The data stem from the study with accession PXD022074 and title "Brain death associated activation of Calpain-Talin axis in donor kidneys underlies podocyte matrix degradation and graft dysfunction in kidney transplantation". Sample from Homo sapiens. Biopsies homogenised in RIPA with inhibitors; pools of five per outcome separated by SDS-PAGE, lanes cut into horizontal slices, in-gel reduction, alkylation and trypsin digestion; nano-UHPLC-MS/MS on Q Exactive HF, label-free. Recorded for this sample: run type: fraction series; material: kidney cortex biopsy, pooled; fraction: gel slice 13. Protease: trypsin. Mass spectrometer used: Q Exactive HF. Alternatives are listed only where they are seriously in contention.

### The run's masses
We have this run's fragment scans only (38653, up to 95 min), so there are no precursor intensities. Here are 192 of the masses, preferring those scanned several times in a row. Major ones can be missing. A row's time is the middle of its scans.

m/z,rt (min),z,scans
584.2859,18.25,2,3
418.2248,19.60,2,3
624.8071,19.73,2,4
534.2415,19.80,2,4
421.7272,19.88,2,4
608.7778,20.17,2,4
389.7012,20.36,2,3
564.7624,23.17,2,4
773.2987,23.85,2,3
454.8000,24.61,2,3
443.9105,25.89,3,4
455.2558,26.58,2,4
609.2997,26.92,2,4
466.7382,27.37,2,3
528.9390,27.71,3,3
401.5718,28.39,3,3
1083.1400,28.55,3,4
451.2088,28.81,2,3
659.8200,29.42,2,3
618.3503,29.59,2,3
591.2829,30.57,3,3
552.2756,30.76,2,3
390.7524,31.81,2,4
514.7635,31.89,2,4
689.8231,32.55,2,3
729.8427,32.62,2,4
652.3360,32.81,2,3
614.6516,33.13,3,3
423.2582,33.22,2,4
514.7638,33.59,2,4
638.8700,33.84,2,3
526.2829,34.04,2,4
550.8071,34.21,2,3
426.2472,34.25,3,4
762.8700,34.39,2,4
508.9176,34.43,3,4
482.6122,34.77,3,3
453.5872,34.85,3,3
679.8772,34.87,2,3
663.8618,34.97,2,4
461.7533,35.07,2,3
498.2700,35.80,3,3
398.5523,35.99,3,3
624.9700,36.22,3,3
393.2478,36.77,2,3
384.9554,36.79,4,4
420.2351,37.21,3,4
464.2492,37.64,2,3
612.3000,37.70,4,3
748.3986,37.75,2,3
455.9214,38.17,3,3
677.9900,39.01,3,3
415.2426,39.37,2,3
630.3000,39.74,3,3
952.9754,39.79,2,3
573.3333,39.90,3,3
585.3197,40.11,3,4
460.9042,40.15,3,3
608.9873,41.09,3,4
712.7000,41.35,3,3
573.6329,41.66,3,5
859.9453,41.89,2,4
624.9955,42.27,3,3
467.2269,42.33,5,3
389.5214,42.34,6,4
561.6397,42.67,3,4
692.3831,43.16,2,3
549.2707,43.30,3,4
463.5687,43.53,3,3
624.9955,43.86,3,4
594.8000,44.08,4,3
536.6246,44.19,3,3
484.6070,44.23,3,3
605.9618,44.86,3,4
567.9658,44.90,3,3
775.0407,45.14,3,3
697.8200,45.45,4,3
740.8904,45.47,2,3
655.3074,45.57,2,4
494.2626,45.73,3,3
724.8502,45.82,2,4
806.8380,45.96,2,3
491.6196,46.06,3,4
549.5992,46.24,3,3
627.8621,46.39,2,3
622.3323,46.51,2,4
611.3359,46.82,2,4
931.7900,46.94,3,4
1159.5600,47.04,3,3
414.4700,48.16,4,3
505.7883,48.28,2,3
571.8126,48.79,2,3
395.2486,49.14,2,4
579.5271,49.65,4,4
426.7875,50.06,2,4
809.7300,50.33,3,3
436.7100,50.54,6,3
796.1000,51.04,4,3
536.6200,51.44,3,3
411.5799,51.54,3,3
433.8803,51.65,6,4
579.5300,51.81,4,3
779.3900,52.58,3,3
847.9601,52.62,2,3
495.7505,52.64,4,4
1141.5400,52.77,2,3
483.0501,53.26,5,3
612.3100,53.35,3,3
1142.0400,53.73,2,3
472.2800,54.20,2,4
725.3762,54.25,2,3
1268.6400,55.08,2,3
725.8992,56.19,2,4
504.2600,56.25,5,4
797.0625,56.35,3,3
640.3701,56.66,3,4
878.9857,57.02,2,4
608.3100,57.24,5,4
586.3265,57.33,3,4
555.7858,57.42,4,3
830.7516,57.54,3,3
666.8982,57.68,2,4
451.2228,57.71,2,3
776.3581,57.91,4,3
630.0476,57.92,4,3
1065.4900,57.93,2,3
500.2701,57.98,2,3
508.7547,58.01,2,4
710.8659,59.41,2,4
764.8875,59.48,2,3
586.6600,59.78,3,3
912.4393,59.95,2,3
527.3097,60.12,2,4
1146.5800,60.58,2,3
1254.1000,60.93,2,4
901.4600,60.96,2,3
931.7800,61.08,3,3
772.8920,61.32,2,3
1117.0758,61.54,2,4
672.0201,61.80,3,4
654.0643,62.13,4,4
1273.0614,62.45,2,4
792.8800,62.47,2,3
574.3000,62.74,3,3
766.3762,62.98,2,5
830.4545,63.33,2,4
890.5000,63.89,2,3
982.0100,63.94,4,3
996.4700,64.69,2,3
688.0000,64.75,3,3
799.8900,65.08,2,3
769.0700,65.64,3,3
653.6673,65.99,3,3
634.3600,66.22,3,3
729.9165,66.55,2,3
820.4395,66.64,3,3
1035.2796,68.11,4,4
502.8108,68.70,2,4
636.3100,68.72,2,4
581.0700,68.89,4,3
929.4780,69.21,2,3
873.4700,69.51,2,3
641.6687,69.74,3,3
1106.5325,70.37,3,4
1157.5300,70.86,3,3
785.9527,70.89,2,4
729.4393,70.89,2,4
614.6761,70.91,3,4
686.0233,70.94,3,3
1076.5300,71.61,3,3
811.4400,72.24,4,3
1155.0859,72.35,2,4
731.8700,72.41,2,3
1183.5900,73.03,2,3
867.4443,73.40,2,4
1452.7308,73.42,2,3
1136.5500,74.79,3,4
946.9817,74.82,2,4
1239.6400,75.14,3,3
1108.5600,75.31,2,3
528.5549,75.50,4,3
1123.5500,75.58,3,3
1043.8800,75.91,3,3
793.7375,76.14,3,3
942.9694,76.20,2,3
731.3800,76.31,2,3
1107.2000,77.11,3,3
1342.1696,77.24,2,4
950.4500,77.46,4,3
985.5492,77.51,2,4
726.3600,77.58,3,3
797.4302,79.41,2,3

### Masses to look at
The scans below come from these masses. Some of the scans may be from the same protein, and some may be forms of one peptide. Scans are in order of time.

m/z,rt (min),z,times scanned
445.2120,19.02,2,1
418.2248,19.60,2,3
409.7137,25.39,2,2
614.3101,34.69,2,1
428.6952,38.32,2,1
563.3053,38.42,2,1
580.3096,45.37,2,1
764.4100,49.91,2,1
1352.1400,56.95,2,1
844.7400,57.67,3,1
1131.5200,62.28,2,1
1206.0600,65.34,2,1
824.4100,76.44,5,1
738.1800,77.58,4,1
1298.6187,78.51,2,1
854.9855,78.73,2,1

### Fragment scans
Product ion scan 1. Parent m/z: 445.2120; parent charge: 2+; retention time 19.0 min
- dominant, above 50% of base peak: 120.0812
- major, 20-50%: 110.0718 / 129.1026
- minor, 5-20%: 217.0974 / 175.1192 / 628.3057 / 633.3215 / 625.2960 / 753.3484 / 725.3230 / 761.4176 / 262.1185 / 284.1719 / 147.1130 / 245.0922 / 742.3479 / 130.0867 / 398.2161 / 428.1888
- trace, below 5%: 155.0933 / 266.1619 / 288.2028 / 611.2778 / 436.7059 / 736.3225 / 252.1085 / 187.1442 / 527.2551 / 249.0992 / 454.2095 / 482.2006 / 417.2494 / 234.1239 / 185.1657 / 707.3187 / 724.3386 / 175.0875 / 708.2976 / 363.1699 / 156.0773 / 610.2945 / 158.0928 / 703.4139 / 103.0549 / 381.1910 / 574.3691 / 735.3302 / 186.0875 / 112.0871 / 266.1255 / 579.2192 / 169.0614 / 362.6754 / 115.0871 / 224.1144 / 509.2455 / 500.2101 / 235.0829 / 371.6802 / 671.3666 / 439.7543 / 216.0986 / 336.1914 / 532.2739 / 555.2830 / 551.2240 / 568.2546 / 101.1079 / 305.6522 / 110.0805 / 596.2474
Explained peaks: y1 +K = 147.1130 | y2 +H = 284.1719 | y3 +N = 398.2161 | y4 +E = 527.2551 | y5 +T = 628.3057 | y6 +N = 742.3479 | y6++ = 371.6802 | b2 +FN = 262.1185 | b3 +T = 363.1699 | y1-H2O = 129.1026 | y1-NH3 = 130.0867 | y2-H2O = 266.1619 | y3-NH3 = 381.1910 | y4-H2O = 509.2455 | y5-H2O = 610.2945 | y5-NH3 = 611.2778 | y5-H2O++ = 305.6522 | y6-H2O = 724.3386 | y6-NH3 = 725.3230 | y6-H2O++ = 362.6754 | b2-NH3 = 245.0922 | a2 = 234.1239 | NT internal = 216.0986 | NH-CO internal = 224.1144 | NH internal = 252.1085 | TENH internal = 482.2006 | imm(K) = 101.1079 | imm(H) = 110.0718 | imm(F) = 120.0812
Candidate: FNTENHK (99%)

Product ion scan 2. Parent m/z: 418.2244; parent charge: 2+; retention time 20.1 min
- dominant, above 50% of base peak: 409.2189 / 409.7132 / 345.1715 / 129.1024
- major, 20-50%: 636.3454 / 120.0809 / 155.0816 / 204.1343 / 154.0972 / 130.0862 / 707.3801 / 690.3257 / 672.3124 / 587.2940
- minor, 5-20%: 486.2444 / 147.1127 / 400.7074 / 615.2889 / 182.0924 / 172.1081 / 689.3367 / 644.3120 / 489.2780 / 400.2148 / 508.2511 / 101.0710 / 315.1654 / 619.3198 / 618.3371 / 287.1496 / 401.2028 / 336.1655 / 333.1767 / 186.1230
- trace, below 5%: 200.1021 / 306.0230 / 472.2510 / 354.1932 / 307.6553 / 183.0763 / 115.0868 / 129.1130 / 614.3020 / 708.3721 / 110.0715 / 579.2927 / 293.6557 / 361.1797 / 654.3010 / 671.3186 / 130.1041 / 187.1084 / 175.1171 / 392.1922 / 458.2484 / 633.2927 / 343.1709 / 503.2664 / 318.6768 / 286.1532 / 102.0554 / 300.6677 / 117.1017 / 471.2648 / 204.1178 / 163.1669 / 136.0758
Explained peaks: y1 +K = 147.1127 | y2 +G = 204.1343 | y3 +E = 333.1767 | y4 +R = 489.2780 | y5 +F = 636.3454 | y5++ = 318.6768 | y6 +A = 707.3801 | y6++ = 354.1932 | b2 +QA = 200.1021 | b6 = 689.3367 | b6++ = 345.1715 | y1-H2O = 129.1024 | y1-NH3 = 130.0862 | y2-H2O = 186.1230 | y2-NH3 = 187.1084 | y3-H2O = 315.1654 | y4-H2O = 471.2648 | y4-NH3 = 472.2510 | y5-H2O = 618.3371 | y5-NH3 = 619.3198 | b2-H2O = 182.0924 | b2-NH3 = 183.0763 | b4-NH3 = 486.2444 | b5-H2O = 614.3020 | b5-NH3 = 615.2889 | b5-H2O++ = 307.6553 | b6-H2O = 671.3186 | b6-NH3 = 672.3124 | b6-H2O++ = 336.1655 | a1 = 101.0710 | a2 = 172.1081 | prec-H2O++ = 409.2189 | prec-NH3++ = 409.7132 | RE internal = 286.1532 | REG internal = 343.1709 | imm(E) = 102.0554 | imm(F) = 120.0809 | imm(R) = 129.1130 | y1-H2O iso1 = 130.1041
Candidate: QAFREGK (99%)

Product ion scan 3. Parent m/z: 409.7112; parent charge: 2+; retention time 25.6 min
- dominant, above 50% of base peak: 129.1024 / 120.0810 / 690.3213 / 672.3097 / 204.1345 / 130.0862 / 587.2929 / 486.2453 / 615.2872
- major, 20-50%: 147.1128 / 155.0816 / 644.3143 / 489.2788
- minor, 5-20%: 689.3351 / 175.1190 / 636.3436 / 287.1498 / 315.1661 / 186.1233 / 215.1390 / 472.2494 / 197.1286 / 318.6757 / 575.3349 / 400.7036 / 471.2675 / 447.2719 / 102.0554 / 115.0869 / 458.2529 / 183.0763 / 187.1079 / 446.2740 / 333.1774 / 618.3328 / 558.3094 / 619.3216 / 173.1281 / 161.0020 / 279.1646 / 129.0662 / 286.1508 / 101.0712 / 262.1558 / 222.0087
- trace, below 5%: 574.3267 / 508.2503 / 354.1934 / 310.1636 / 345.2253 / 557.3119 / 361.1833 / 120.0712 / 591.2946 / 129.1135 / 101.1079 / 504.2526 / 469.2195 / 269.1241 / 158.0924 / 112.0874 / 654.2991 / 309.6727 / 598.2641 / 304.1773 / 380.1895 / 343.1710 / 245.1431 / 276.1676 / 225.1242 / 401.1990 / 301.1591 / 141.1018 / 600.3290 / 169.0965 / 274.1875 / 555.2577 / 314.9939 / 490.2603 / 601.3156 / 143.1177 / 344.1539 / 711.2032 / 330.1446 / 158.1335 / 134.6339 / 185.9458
Compared with scan 2, the neutral mass is about 17.03 Da lighter. Recurring here: that scan's y1, y2, y3, y4, y5, y5++ and y6++. Moved by the same mass: that scan's b2 to 183.0763, b6 to 672.3097.
Explained peaks: y1 +K = 147.1128 | y2 +G = 204.1345 | y3 +E = 333.1774 | y4 +R = 489.2788 | y4++ = 245.1431 | y5 +F = 636.3436 | y5++ = 318.6757 | y6++ +A = 354.1934 | b2 +(-17.03)-QA = 183.0763 | b3 +F = 330.1446 | b4 +R = 486.2453 | b5 +E = 615.2872 | b6 +G = 672.3097 | y1-H2O = 129.1024 | y1-NH3 = 130.0862 | y2-H2O = 186.1233 | y2-NH3 = 187.1079 | y3-H2O = 315.1661 | y4-H2O = 471.2675 | y4-NH3 = 472.2494 | y5-H2O = 618.3328 | y5-NH3 = 619.3216 | y5-H2O++ = 309.6727 | y5-NH3++ = 310.1636 | b4-NH3 = 469.2195 | b5-NH3 = 598.2641 | b6-H2O = 654.2991 | a2 = 155.0816 | a4 = 458.2529 | a5 = 587.2929 | a6 = 644.3143 | prec-H2O++ = 400.7036 | prec-NH3++ = 401.1990 | RE internal = 286.1508 | FR internal = 304.1773 | REG internal = 343.1710 | AFRE internal = 504.2526 | imm(Q) = 101.0712 | imm(K) = 101.1079 | imm(E) = 102.0554 | imm(R-NH3) = 112.0874 | imm(F) = 120.0810 | imm(R) = 129.1135
Candidate: (-17.03)-QAFREGK (99%)

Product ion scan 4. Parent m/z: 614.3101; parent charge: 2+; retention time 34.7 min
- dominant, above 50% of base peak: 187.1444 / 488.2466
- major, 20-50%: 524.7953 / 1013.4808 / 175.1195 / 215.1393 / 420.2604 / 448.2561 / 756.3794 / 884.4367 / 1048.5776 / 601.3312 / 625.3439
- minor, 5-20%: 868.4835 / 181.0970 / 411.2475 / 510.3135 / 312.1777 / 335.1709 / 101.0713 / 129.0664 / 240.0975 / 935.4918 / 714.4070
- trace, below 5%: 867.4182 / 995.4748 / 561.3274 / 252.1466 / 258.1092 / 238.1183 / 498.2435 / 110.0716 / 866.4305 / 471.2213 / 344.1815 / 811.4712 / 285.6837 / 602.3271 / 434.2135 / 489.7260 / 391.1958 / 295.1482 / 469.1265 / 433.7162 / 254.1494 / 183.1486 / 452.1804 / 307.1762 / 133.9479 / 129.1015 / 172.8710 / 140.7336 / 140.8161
Explained peaks: y1 +R = 175.1195 | y2 +H = 312.1777 | y3 +V = 411.2475 | y4 +V = 510.3135 | y5 +D = 625.3439 | y6 +M = 756.3794 | y7 +Q = 884.4367 | y8 +E = 1013.4808 | b2 +TL = 215.1393 | b3 +E = 344.1815 | y2-NH3 = 295.1482 | y7-H2O = 866.4305 | y7-NH3 = 867.4182 | y7-H2O++ = 433.7162 | y7-NH3++ = 434.2135 | y8-H2O = 995.4748 | y8-H2O++ = 498.2435 | a2 = 187.1444 | EQ-H2O internal = 240.0975 | EQ internal = 258.1092 | imm(Q) = 101.0713 | imm(H) = 110.0716
Candidate: TLEQMDVVHR (99%)

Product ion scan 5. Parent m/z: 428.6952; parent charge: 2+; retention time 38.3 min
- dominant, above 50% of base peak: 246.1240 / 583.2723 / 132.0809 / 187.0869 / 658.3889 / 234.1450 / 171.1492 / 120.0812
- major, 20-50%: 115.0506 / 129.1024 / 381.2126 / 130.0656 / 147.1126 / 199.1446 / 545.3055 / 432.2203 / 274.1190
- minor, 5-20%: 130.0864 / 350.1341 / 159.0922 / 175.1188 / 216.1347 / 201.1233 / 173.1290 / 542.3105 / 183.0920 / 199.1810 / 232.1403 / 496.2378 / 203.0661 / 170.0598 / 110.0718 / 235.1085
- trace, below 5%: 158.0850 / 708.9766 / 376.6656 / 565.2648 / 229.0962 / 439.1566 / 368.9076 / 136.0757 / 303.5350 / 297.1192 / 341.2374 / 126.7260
Explained peaks: y1 +K = 147.1126 | y2 +S = 234.1450 | y3 +F = 381.2126 | y4 +D = 496.2378 | y5 +S = 583.2723 | b2 +SW = 274.1190 | y1-H2O = 129.1024 | y1-NH3 = 130.0864 | y2-H2O = 216.1347 | y5-H2O = 565.2648 | y6-NH3++ = 376.6656 | a2 = 246.1240 | SD internal = 203.0661 | FS internal = 235.1085 | SDF internal = 350.1341 | imm(F) = 120.0812 | imm(W) = 159.0922
Candidate: SWSDFSK (99%)

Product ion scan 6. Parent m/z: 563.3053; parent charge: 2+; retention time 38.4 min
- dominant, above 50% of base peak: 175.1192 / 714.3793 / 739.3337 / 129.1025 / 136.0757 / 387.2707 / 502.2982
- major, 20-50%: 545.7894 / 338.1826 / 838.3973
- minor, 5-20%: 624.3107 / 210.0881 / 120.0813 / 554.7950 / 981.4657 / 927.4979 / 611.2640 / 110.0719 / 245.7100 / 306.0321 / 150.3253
Explained peaks: y1 +R = 175.1192 | y3 +VL = 387.2707 | y4 +D = 502.2982 | y6 +PD = 714.3793 | y8 +NV = 927.4979 | b5 = 624.3107 | b6 +D = 739.3337 | b7 +V = 838.3973 | prec-NH3++ = 554.7950
Candidate: (+42.01)-RNVPDDVLR (85%)

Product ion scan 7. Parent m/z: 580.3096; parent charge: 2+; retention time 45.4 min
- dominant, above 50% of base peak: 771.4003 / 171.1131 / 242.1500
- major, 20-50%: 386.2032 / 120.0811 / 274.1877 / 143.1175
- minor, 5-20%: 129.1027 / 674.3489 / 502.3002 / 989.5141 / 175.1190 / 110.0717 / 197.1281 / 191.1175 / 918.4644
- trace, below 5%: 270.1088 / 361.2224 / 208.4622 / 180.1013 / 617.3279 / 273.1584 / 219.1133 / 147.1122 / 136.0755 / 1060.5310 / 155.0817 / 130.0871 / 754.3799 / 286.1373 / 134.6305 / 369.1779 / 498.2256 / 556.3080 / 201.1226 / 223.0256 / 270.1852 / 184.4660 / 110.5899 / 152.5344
Explained peaks: y1 +R = 175.1190 | y2 +V = 274.1877 | y4 +VE = 502.3002 | y5 +D = 617.3279 | y6 +G = 674.3489 | y7 +P = 771.4003 | y7++ = 386.2032 | y8 +F = 918.4644 | y9 +A = 989.5141 | y10 +A = 1060.5310 | b2 +VA = 171.1131 | b3 +A = 242.1500 | y7-NH3 = 754.3799 | a2 = 143.1175 | PG internal = 155.0817 | AF-CO internal = 191.1175 | AF internal = 219.1133 | PGD internal = 270.1088 | PGDV internal = 369.1779 | imm(F) = 120.0811
Candidate: VAAFPGDVEVR (99%)

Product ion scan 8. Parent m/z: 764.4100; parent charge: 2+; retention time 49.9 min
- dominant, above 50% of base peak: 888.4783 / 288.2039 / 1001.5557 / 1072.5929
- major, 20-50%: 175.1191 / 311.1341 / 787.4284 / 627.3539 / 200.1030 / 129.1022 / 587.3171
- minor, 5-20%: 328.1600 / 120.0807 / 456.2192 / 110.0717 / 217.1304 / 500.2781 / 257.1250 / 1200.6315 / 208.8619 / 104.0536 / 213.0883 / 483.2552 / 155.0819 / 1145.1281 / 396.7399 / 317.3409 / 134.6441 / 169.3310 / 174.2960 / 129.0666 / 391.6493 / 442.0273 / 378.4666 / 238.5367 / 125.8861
Explained peaks: y1 +R = 175.1191 | y2 +L = 288.2039 | y4 +PD = 500.2781 | y5 +S = 587.3171 | y7 +SL = 787.4284 | y8 +T = 888.4783 | y9 +L = 1001.5557 | y10 +A = 1072.5929 | b2 +AG = 129.0666 | b3 +A = 200.1030 | b4 +Q = 328.1600 | b5 +Q = 456.2192 | y4-NH3 = 483.2552 | b4-NH3 = 311.1341 | PD internal = 213.0883 | QQ internal = 257.1250
Candidate: AGAQQALTSLSPDLR (99%)

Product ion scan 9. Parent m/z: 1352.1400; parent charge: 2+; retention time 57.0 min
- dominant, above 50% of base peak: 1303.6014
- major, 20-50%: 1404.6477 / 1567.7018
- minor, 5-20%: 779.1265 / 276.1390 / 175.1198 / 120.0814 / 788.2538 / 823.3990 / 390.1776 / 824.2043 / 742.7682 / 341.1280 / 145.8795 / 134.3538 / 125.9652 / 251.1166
Explained peaks: y1 +R = 175.1198 | y11 = 1303.6014 | y12 +T = 1404.6477 | y13 +Y = 1567.7018 | b3 +AGF = 276.1390 | GGQF internal = 390.1776 | imm(F) = 120.0814
Candidate: AGFVGGQFWSVYTPC(+57.02)DTQNKDAVR (60%)

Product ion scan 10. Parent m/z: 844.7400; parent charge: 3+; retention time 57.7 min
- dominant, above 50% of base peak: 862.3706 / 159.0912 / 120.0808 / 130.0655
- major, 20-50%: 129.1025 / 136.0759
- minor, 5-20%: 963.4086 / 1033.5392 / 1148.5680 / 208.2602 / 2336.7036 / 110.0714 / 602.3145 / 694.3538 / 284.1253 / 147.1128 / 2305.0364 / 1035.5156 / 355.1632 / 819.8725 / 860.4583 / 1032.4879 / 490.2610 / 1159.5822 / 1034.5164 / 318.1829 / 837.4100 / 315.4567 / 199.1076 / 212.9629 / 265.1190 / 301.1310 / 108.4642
Explained peaks: y1 +K = 147.1128 | y4 +TQN = 490.2610 | y7 +PC(+57.02)D = 862.3706 | y8 +T = 963.4086 | y1-H2O = 129.1025 | TP internal = 199.1076 | YT internal = 265.1190 | imm(F) = 120.0808 | imm(Y) = 136.0759 | imm(W) = 159.0912
Candidate: LRAGFVGGQFWSVYTPC(+57.02)DTQNK at M+1 (60%)

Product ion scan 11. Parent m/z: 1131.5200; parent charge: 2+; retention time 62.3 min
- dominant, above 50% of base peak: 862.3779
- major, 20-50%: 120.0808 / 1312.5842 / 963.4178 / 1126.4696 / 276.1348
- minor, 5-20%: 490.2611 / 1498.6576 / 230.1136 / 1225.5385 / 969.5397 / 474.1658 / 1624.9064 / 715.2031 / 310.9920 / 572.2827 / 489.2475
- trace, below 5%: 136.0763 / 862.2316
Explained peaks: y4 = 490.2611 | y7 +PC(+57.02)D = 862.3779 | y8 +T = 963.4178 | y9 +Y = 1126.4696 | y10 +V = 1225.5385 | y11 +S = 1312.5842 | y12 +W = 1498.6576 | b3 +AGF = 276.1348 | b6 +VGG = 489.2475 | TQ internal = 230.1136 | TPC(+57.02)D internal = 474.1658 | imm(F) = 120.0808 | imm(Y) = 136.0763
Candidate: AGFVGGQFWSVYTPC(+57.02)DTQNK (90%)

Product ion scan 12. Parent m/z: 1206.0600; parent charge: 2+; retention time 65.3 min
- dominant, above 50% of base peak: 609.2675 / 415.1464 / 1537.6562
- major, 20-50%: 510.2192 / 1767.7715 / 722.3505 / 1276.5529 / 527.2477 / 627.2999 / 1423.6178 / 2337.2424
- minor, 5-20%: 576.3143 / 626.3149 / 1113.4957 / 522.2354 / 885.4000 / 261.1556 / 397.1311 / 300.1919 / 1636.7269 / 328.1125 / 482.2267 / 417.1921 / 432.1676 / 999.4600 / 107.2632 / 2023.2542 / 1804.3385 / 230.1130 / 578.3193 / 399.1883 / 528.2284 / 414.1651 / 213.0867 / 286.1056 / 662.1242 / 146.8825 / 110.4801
Explained peaks: y2 +NK = 261.1556 | y4 +C(+57.02)T = 522.2354 | y5 +S = 609.2675 | y6 +I = 722.3505 | y7 +Y = 885.4000 | y8 +N = 999.4600 | y9 +N = 1113.4957 | y10 +Y = 1276.5529 | y11 +F = 1423.6178 | y12 +N = 1537.6562 | y13 +V = 1636.7269 | y14 +M = 1767.7715 | b2 +QT = 230.1130 | b4 +DS = 432.1676 | b2-NH3 = 213.0867 | b3-NH3 = 328.1125 | b4-H2O = 414.1651 | b4-NH3 = 415.1464 | b5-H2O = 527.2477 | b5-NH3 = 528.2284 | b6-H2O = 626.3149 | b6-NH3 = 627.2999 | SLV internal = 300.1919
Candidate: QTDSLVMVNFYNNYISC(+57.02)TNK (99%)

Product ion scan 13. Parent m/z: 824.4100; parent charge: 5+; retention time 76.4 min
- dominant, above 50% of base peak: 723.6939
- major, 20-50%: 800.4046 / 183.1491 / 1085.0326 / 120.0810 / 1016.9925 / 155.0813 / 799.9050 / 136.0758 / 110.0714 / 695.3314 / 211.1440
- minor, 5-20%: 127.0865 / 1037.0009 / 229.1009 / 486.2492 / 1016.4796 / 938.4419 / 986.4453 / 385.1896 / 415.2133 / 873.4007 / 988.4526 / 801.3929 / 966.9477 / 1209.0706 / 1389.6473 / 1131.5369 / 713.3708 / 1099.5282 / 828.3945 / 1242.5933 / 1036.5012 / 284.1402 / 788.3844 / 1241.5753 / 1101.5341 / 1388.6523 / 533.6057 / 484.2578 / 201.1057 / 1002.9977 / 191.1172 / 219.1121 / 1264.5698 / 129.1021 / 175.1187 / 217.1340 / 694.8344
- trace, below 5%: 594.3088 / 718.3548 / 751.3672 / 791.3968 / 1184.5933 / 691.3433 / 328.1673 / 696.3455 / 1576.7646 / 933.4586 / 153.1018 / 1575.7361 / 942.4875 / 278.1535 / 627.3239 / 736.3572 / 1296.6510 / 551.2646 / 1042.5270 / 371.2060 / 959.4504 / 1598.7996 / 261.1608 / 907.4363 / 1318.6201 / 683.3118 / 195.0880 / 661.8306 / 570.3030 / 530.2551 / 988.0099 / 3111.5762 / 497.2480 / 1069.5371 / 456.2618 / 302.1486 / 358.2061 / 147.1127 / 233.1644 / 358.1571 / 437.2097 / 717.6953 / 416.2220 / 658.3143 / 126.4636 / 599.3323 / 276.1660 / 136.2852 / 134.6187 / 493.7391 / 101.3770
Explained peaks: y1 +K = 147.1127 | y2 +M = 278.1535 | y3 +H = 415.2133 | y4 +A = 486.2492 | y5 +I = 599.3323 | y6 +N = 713.3708 | y7 +D = 828.3945 | b2 +AF = 219.1121 | b5 +ITH = 570.3030 | b6 +G = 627.3239 | b11 = 1069.5371 | y1-H2O = 129.1021 | y6-NH3 = 696.3455 | y8-H2O = 907.4363 | b2-H2O = 201.1057 | b10-H2O = 938.4419 | b23-H2O++ = 1184.5933 | a2 = 191.1172 | VPM internal = 328.1673 | GVPM internal = 385.1896 | PMVGV internal = 484.2578 | imm(H) = 110.0714 | imm(F) = 120.0810 | imm(Y) = 136.0758
Candidate: AFITHGGTNGIYEAIYHGVPMVGVPM(+15.99)FADQPDNIAHMK at M+3 (50%); alternatively AFITHGGTNGIYEAIYHGVPM(+15.99)VGVPMFADQPDNIAHMK at M+3 (35%)
The doubt is over which residue is modified.

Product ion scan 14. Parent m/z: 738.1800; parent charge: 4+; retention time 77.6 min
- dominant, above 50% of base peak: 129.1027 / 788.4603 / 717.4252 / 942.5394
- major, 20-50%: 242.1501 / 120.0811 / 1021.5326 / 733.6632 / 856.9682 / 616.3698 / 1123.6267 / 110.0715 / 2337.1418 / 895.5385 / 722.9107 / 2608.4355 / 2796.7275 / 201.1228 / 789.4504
Explained peaks: y5 = 616.3698 | y6 +T = 717.4252 | y7 +A = 788.4603 | y16++ = 856.9682 | b8 = 895.5385 | b10 +ID = 1123.6267 | b13++ +LAH = 722.9107 | b18-H2O++ = 942.5394 | prec-NH3++++ = 733.6632 | LS internal = 201.1228 | LQ internal = 242.1501 | imm(H) = 110.0715
Candidate: ELNRLGVLIDLAHVSVATMKATLQLSR at M+1 (90%)

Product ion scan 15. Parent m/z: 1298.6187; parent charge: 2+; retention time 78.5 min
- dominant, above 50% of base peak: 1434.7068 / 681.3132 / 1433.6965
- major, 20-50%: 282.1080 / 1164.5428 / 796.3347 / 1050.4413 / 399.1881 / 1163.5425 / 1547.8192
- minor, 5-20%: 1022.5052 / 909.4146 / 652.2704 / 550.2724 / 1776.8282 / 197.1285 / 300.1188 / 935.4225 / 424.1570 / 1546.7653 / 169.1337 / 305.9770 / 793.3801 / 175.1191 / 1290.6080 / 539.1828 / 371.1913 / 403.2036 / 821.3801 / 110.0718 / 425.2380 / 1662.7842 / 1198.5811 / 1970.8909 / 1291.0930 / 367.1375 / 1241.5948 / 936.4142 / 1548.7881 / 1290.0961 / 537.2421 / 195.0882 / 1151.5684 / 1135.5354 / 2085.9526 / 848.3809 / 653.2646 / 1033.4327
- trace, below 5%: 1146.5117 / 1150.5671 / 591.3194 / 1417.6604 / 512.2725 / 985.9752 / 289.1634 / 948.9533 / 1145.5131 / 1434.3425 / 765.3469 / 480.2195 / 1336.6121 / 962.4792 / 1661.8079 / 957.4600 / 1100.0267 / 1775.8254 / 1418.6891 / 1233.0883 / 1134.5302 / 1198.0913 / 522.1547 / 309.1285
Explained peaks: y1 +R = 175.1191 | y2 +N = 289.1634 | y3 +N = 403.2036 | y4 +F = 550.2724 | y5 +M = 681.3132 | y6 +D = 796.3347 | y7 +L = 909.4146 | y8 +L = 1022.5052 | y9 +Q = 1150.5671 | y11 +PW = 1433.6965 | y12 +L = 1546.7653 | y13 +D = 1661.8079 | y14 +N = 1775.8254 | b3 +DSP = 300.1188 | b4 +V = 399.1881 | b5 +I = 512.2725 | b8 +DGH = 821.3801 | b9 +N = 935.4225 | b10 +D = 1050.4413 | b11 +L = 1163.5425 | b3-H2O = 282.1080 | b10-NH3 = 1033.4327 | b11-H2O = 1145.5131 | b11-NH3 = 1146.5117 | a4 = 371.1913 | a8 = 793.3801 | a11 = 1135.5354 | prec-NH3++ = 1290.0961 | PV-CO internal = 169.1337 | GH internal = 195.0882 | PV internal = 197.1285 | GHN internal = 309.1285 | HND internal = 367.1375 | DGHN internal = 424.1570 | PVID internal = 425.2380 | HNDL internal = 480.2195 | imm(H) = 110.0718 | y9 iso1 = 1151.5684 | b11 iso1 = 1164.5428 | prec-NH3++ iso1 = 1290.6080
Candidate: DSPVIDGHNDLPWQLLDMFNNR (99%)

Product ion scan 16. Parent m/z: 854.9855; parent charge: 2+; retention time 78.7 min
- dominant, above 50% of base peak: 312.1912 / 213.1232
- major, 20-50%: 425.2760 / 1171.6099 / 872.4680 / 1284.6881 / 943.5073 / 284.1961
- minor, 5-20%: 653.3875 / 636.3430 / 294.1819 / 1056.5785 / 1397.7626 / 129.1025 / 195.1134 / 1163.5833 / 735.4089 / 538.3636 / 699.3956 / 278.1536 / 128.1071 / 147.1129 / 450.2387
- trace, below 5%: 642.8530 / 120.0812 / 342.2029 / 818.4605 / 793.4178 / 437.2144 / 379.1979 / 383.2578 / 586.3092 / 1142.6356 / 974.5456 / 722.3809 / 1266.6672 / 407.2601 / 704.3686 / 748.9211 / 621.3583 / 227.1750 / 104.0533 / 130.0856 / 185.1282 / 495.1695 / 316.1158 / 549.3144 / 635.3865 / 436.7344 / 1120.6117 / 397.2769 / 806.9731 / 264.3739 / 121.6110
Explained peaks: y1 +K = 147.1129 | y2 +M = 278.1536 | y3 +T = 379.1979 | y4 +A = 450.2387 | y5 +V = 549.3144 | y6 +S = 636.3430 | y7 +V = 735.4089 | y8 +H = 872.4680 | y8++ = 436.7344 | y9 +A = 943.5073 | y10 +L = 1056.5785 | y11 +D = 1171.6099 | y11++ = 586.3092 | y12 +I = 1284.6881 | y12++ = 642.8530 | y13 +L = 1397.7626 | y13++ = 699.3956 | y14++ +V = 748.9211 | b2 +(+42.01)-LG = 213.1232 | b3 +V = 312.1912 | b4 +L = 425.2760 | b5 +I = 538.3636 | b6 +D = 653.3875 | y1-H2O = 129.1025 | y1-NH3 = 130.0856 | y12-H2O = 1266.6672 | b2-H2O = 195.1134 | b3-H2O = 294.1819 | b4-H2O = 407.2601 | b6-H2O = 635.3865 | b11-H2O = 1142.6356 | b12-H2O++ = 621.3583 | a1 = 128.1071 | a2 = 185.1282 | a3 = 284.1961 | LI internal = 227.1750 | LID internal = 342.2029 | DLAH internal = 437.2144 | imm(M) = 104.0533
Candidate: (+42.01)-LGVLIDLAHVSVATMK (90%)

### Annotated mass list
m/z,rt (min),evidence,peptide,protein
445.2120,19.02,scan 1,FNTENHK,XYLB
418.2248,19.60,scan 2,QAFREGK,DPEP1
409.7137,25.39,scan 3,(-17.03)-QAFREGK,DPEP1
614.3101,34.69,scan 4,TLEQMDVVHR,DPEP1
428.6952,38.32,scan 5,SWSDFSK,XYLB
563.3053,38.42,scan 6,(+42.01)-RNVPDDVLR,DPEP1
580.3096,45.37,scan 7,VAAFPGDVEVR,XYLB
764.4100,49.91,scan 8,AGAQQALTSLSPDLR,XYLB
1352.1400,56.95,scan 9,AGFVGGQFWSVYTPC(+57.02)DTQNKDAVR (uncertain),"DPEP1, if the peptide is right"
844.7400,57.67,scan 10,LRAGFVGGQFWSVYTPC(+57.02)DTQNK at M+1 (uncertain),"DPEP1, if the peptide is right"
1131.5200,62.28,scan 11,AGFVGGQFWSVYTPC(+57.02)DTQNK,DPEP1
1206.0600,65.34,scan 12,QTDSLVMVNFYNNYISC(+57.02)TNK,DPEP1
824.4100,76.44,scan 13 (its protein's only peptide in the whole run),AFITHGGTNGIYEAIYHGVPMVGVPM(+15.99)FADQPDNIAHMK at M+3 (site uncertain),UGT2A2 (or a close relative) (rests on one peptide)
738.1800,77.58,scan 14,ELNRLGVLIDLAHVSVATMKATLQLSR at M+1,DPEP1
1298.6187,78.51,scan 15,DSPVIDGHNDLPWQLLDMFNNR,DPEP1
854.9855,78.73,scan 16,(+42.01)-LGVLIDLAHVSVATMK,DPEP1

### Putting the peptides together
- Scans 1, 5, 7 and 8: 4 peptides of Xylulose kinase (XYLB, O75191). These scans cover residues 106-120, 354-360 and 392-409 of its 536 residues.
- Scans 2, 3, 4, 6, 11, 12, 14, 15 and 16: 8 peptides of Dipeptidase 1 (DPEP1, P16444). These scans cover residues 29-50, 73-92, 98-107, 127-133, 202-228, 246-254 and 258-277 of its 411 residues. Scans 9 and 10 may belong here too.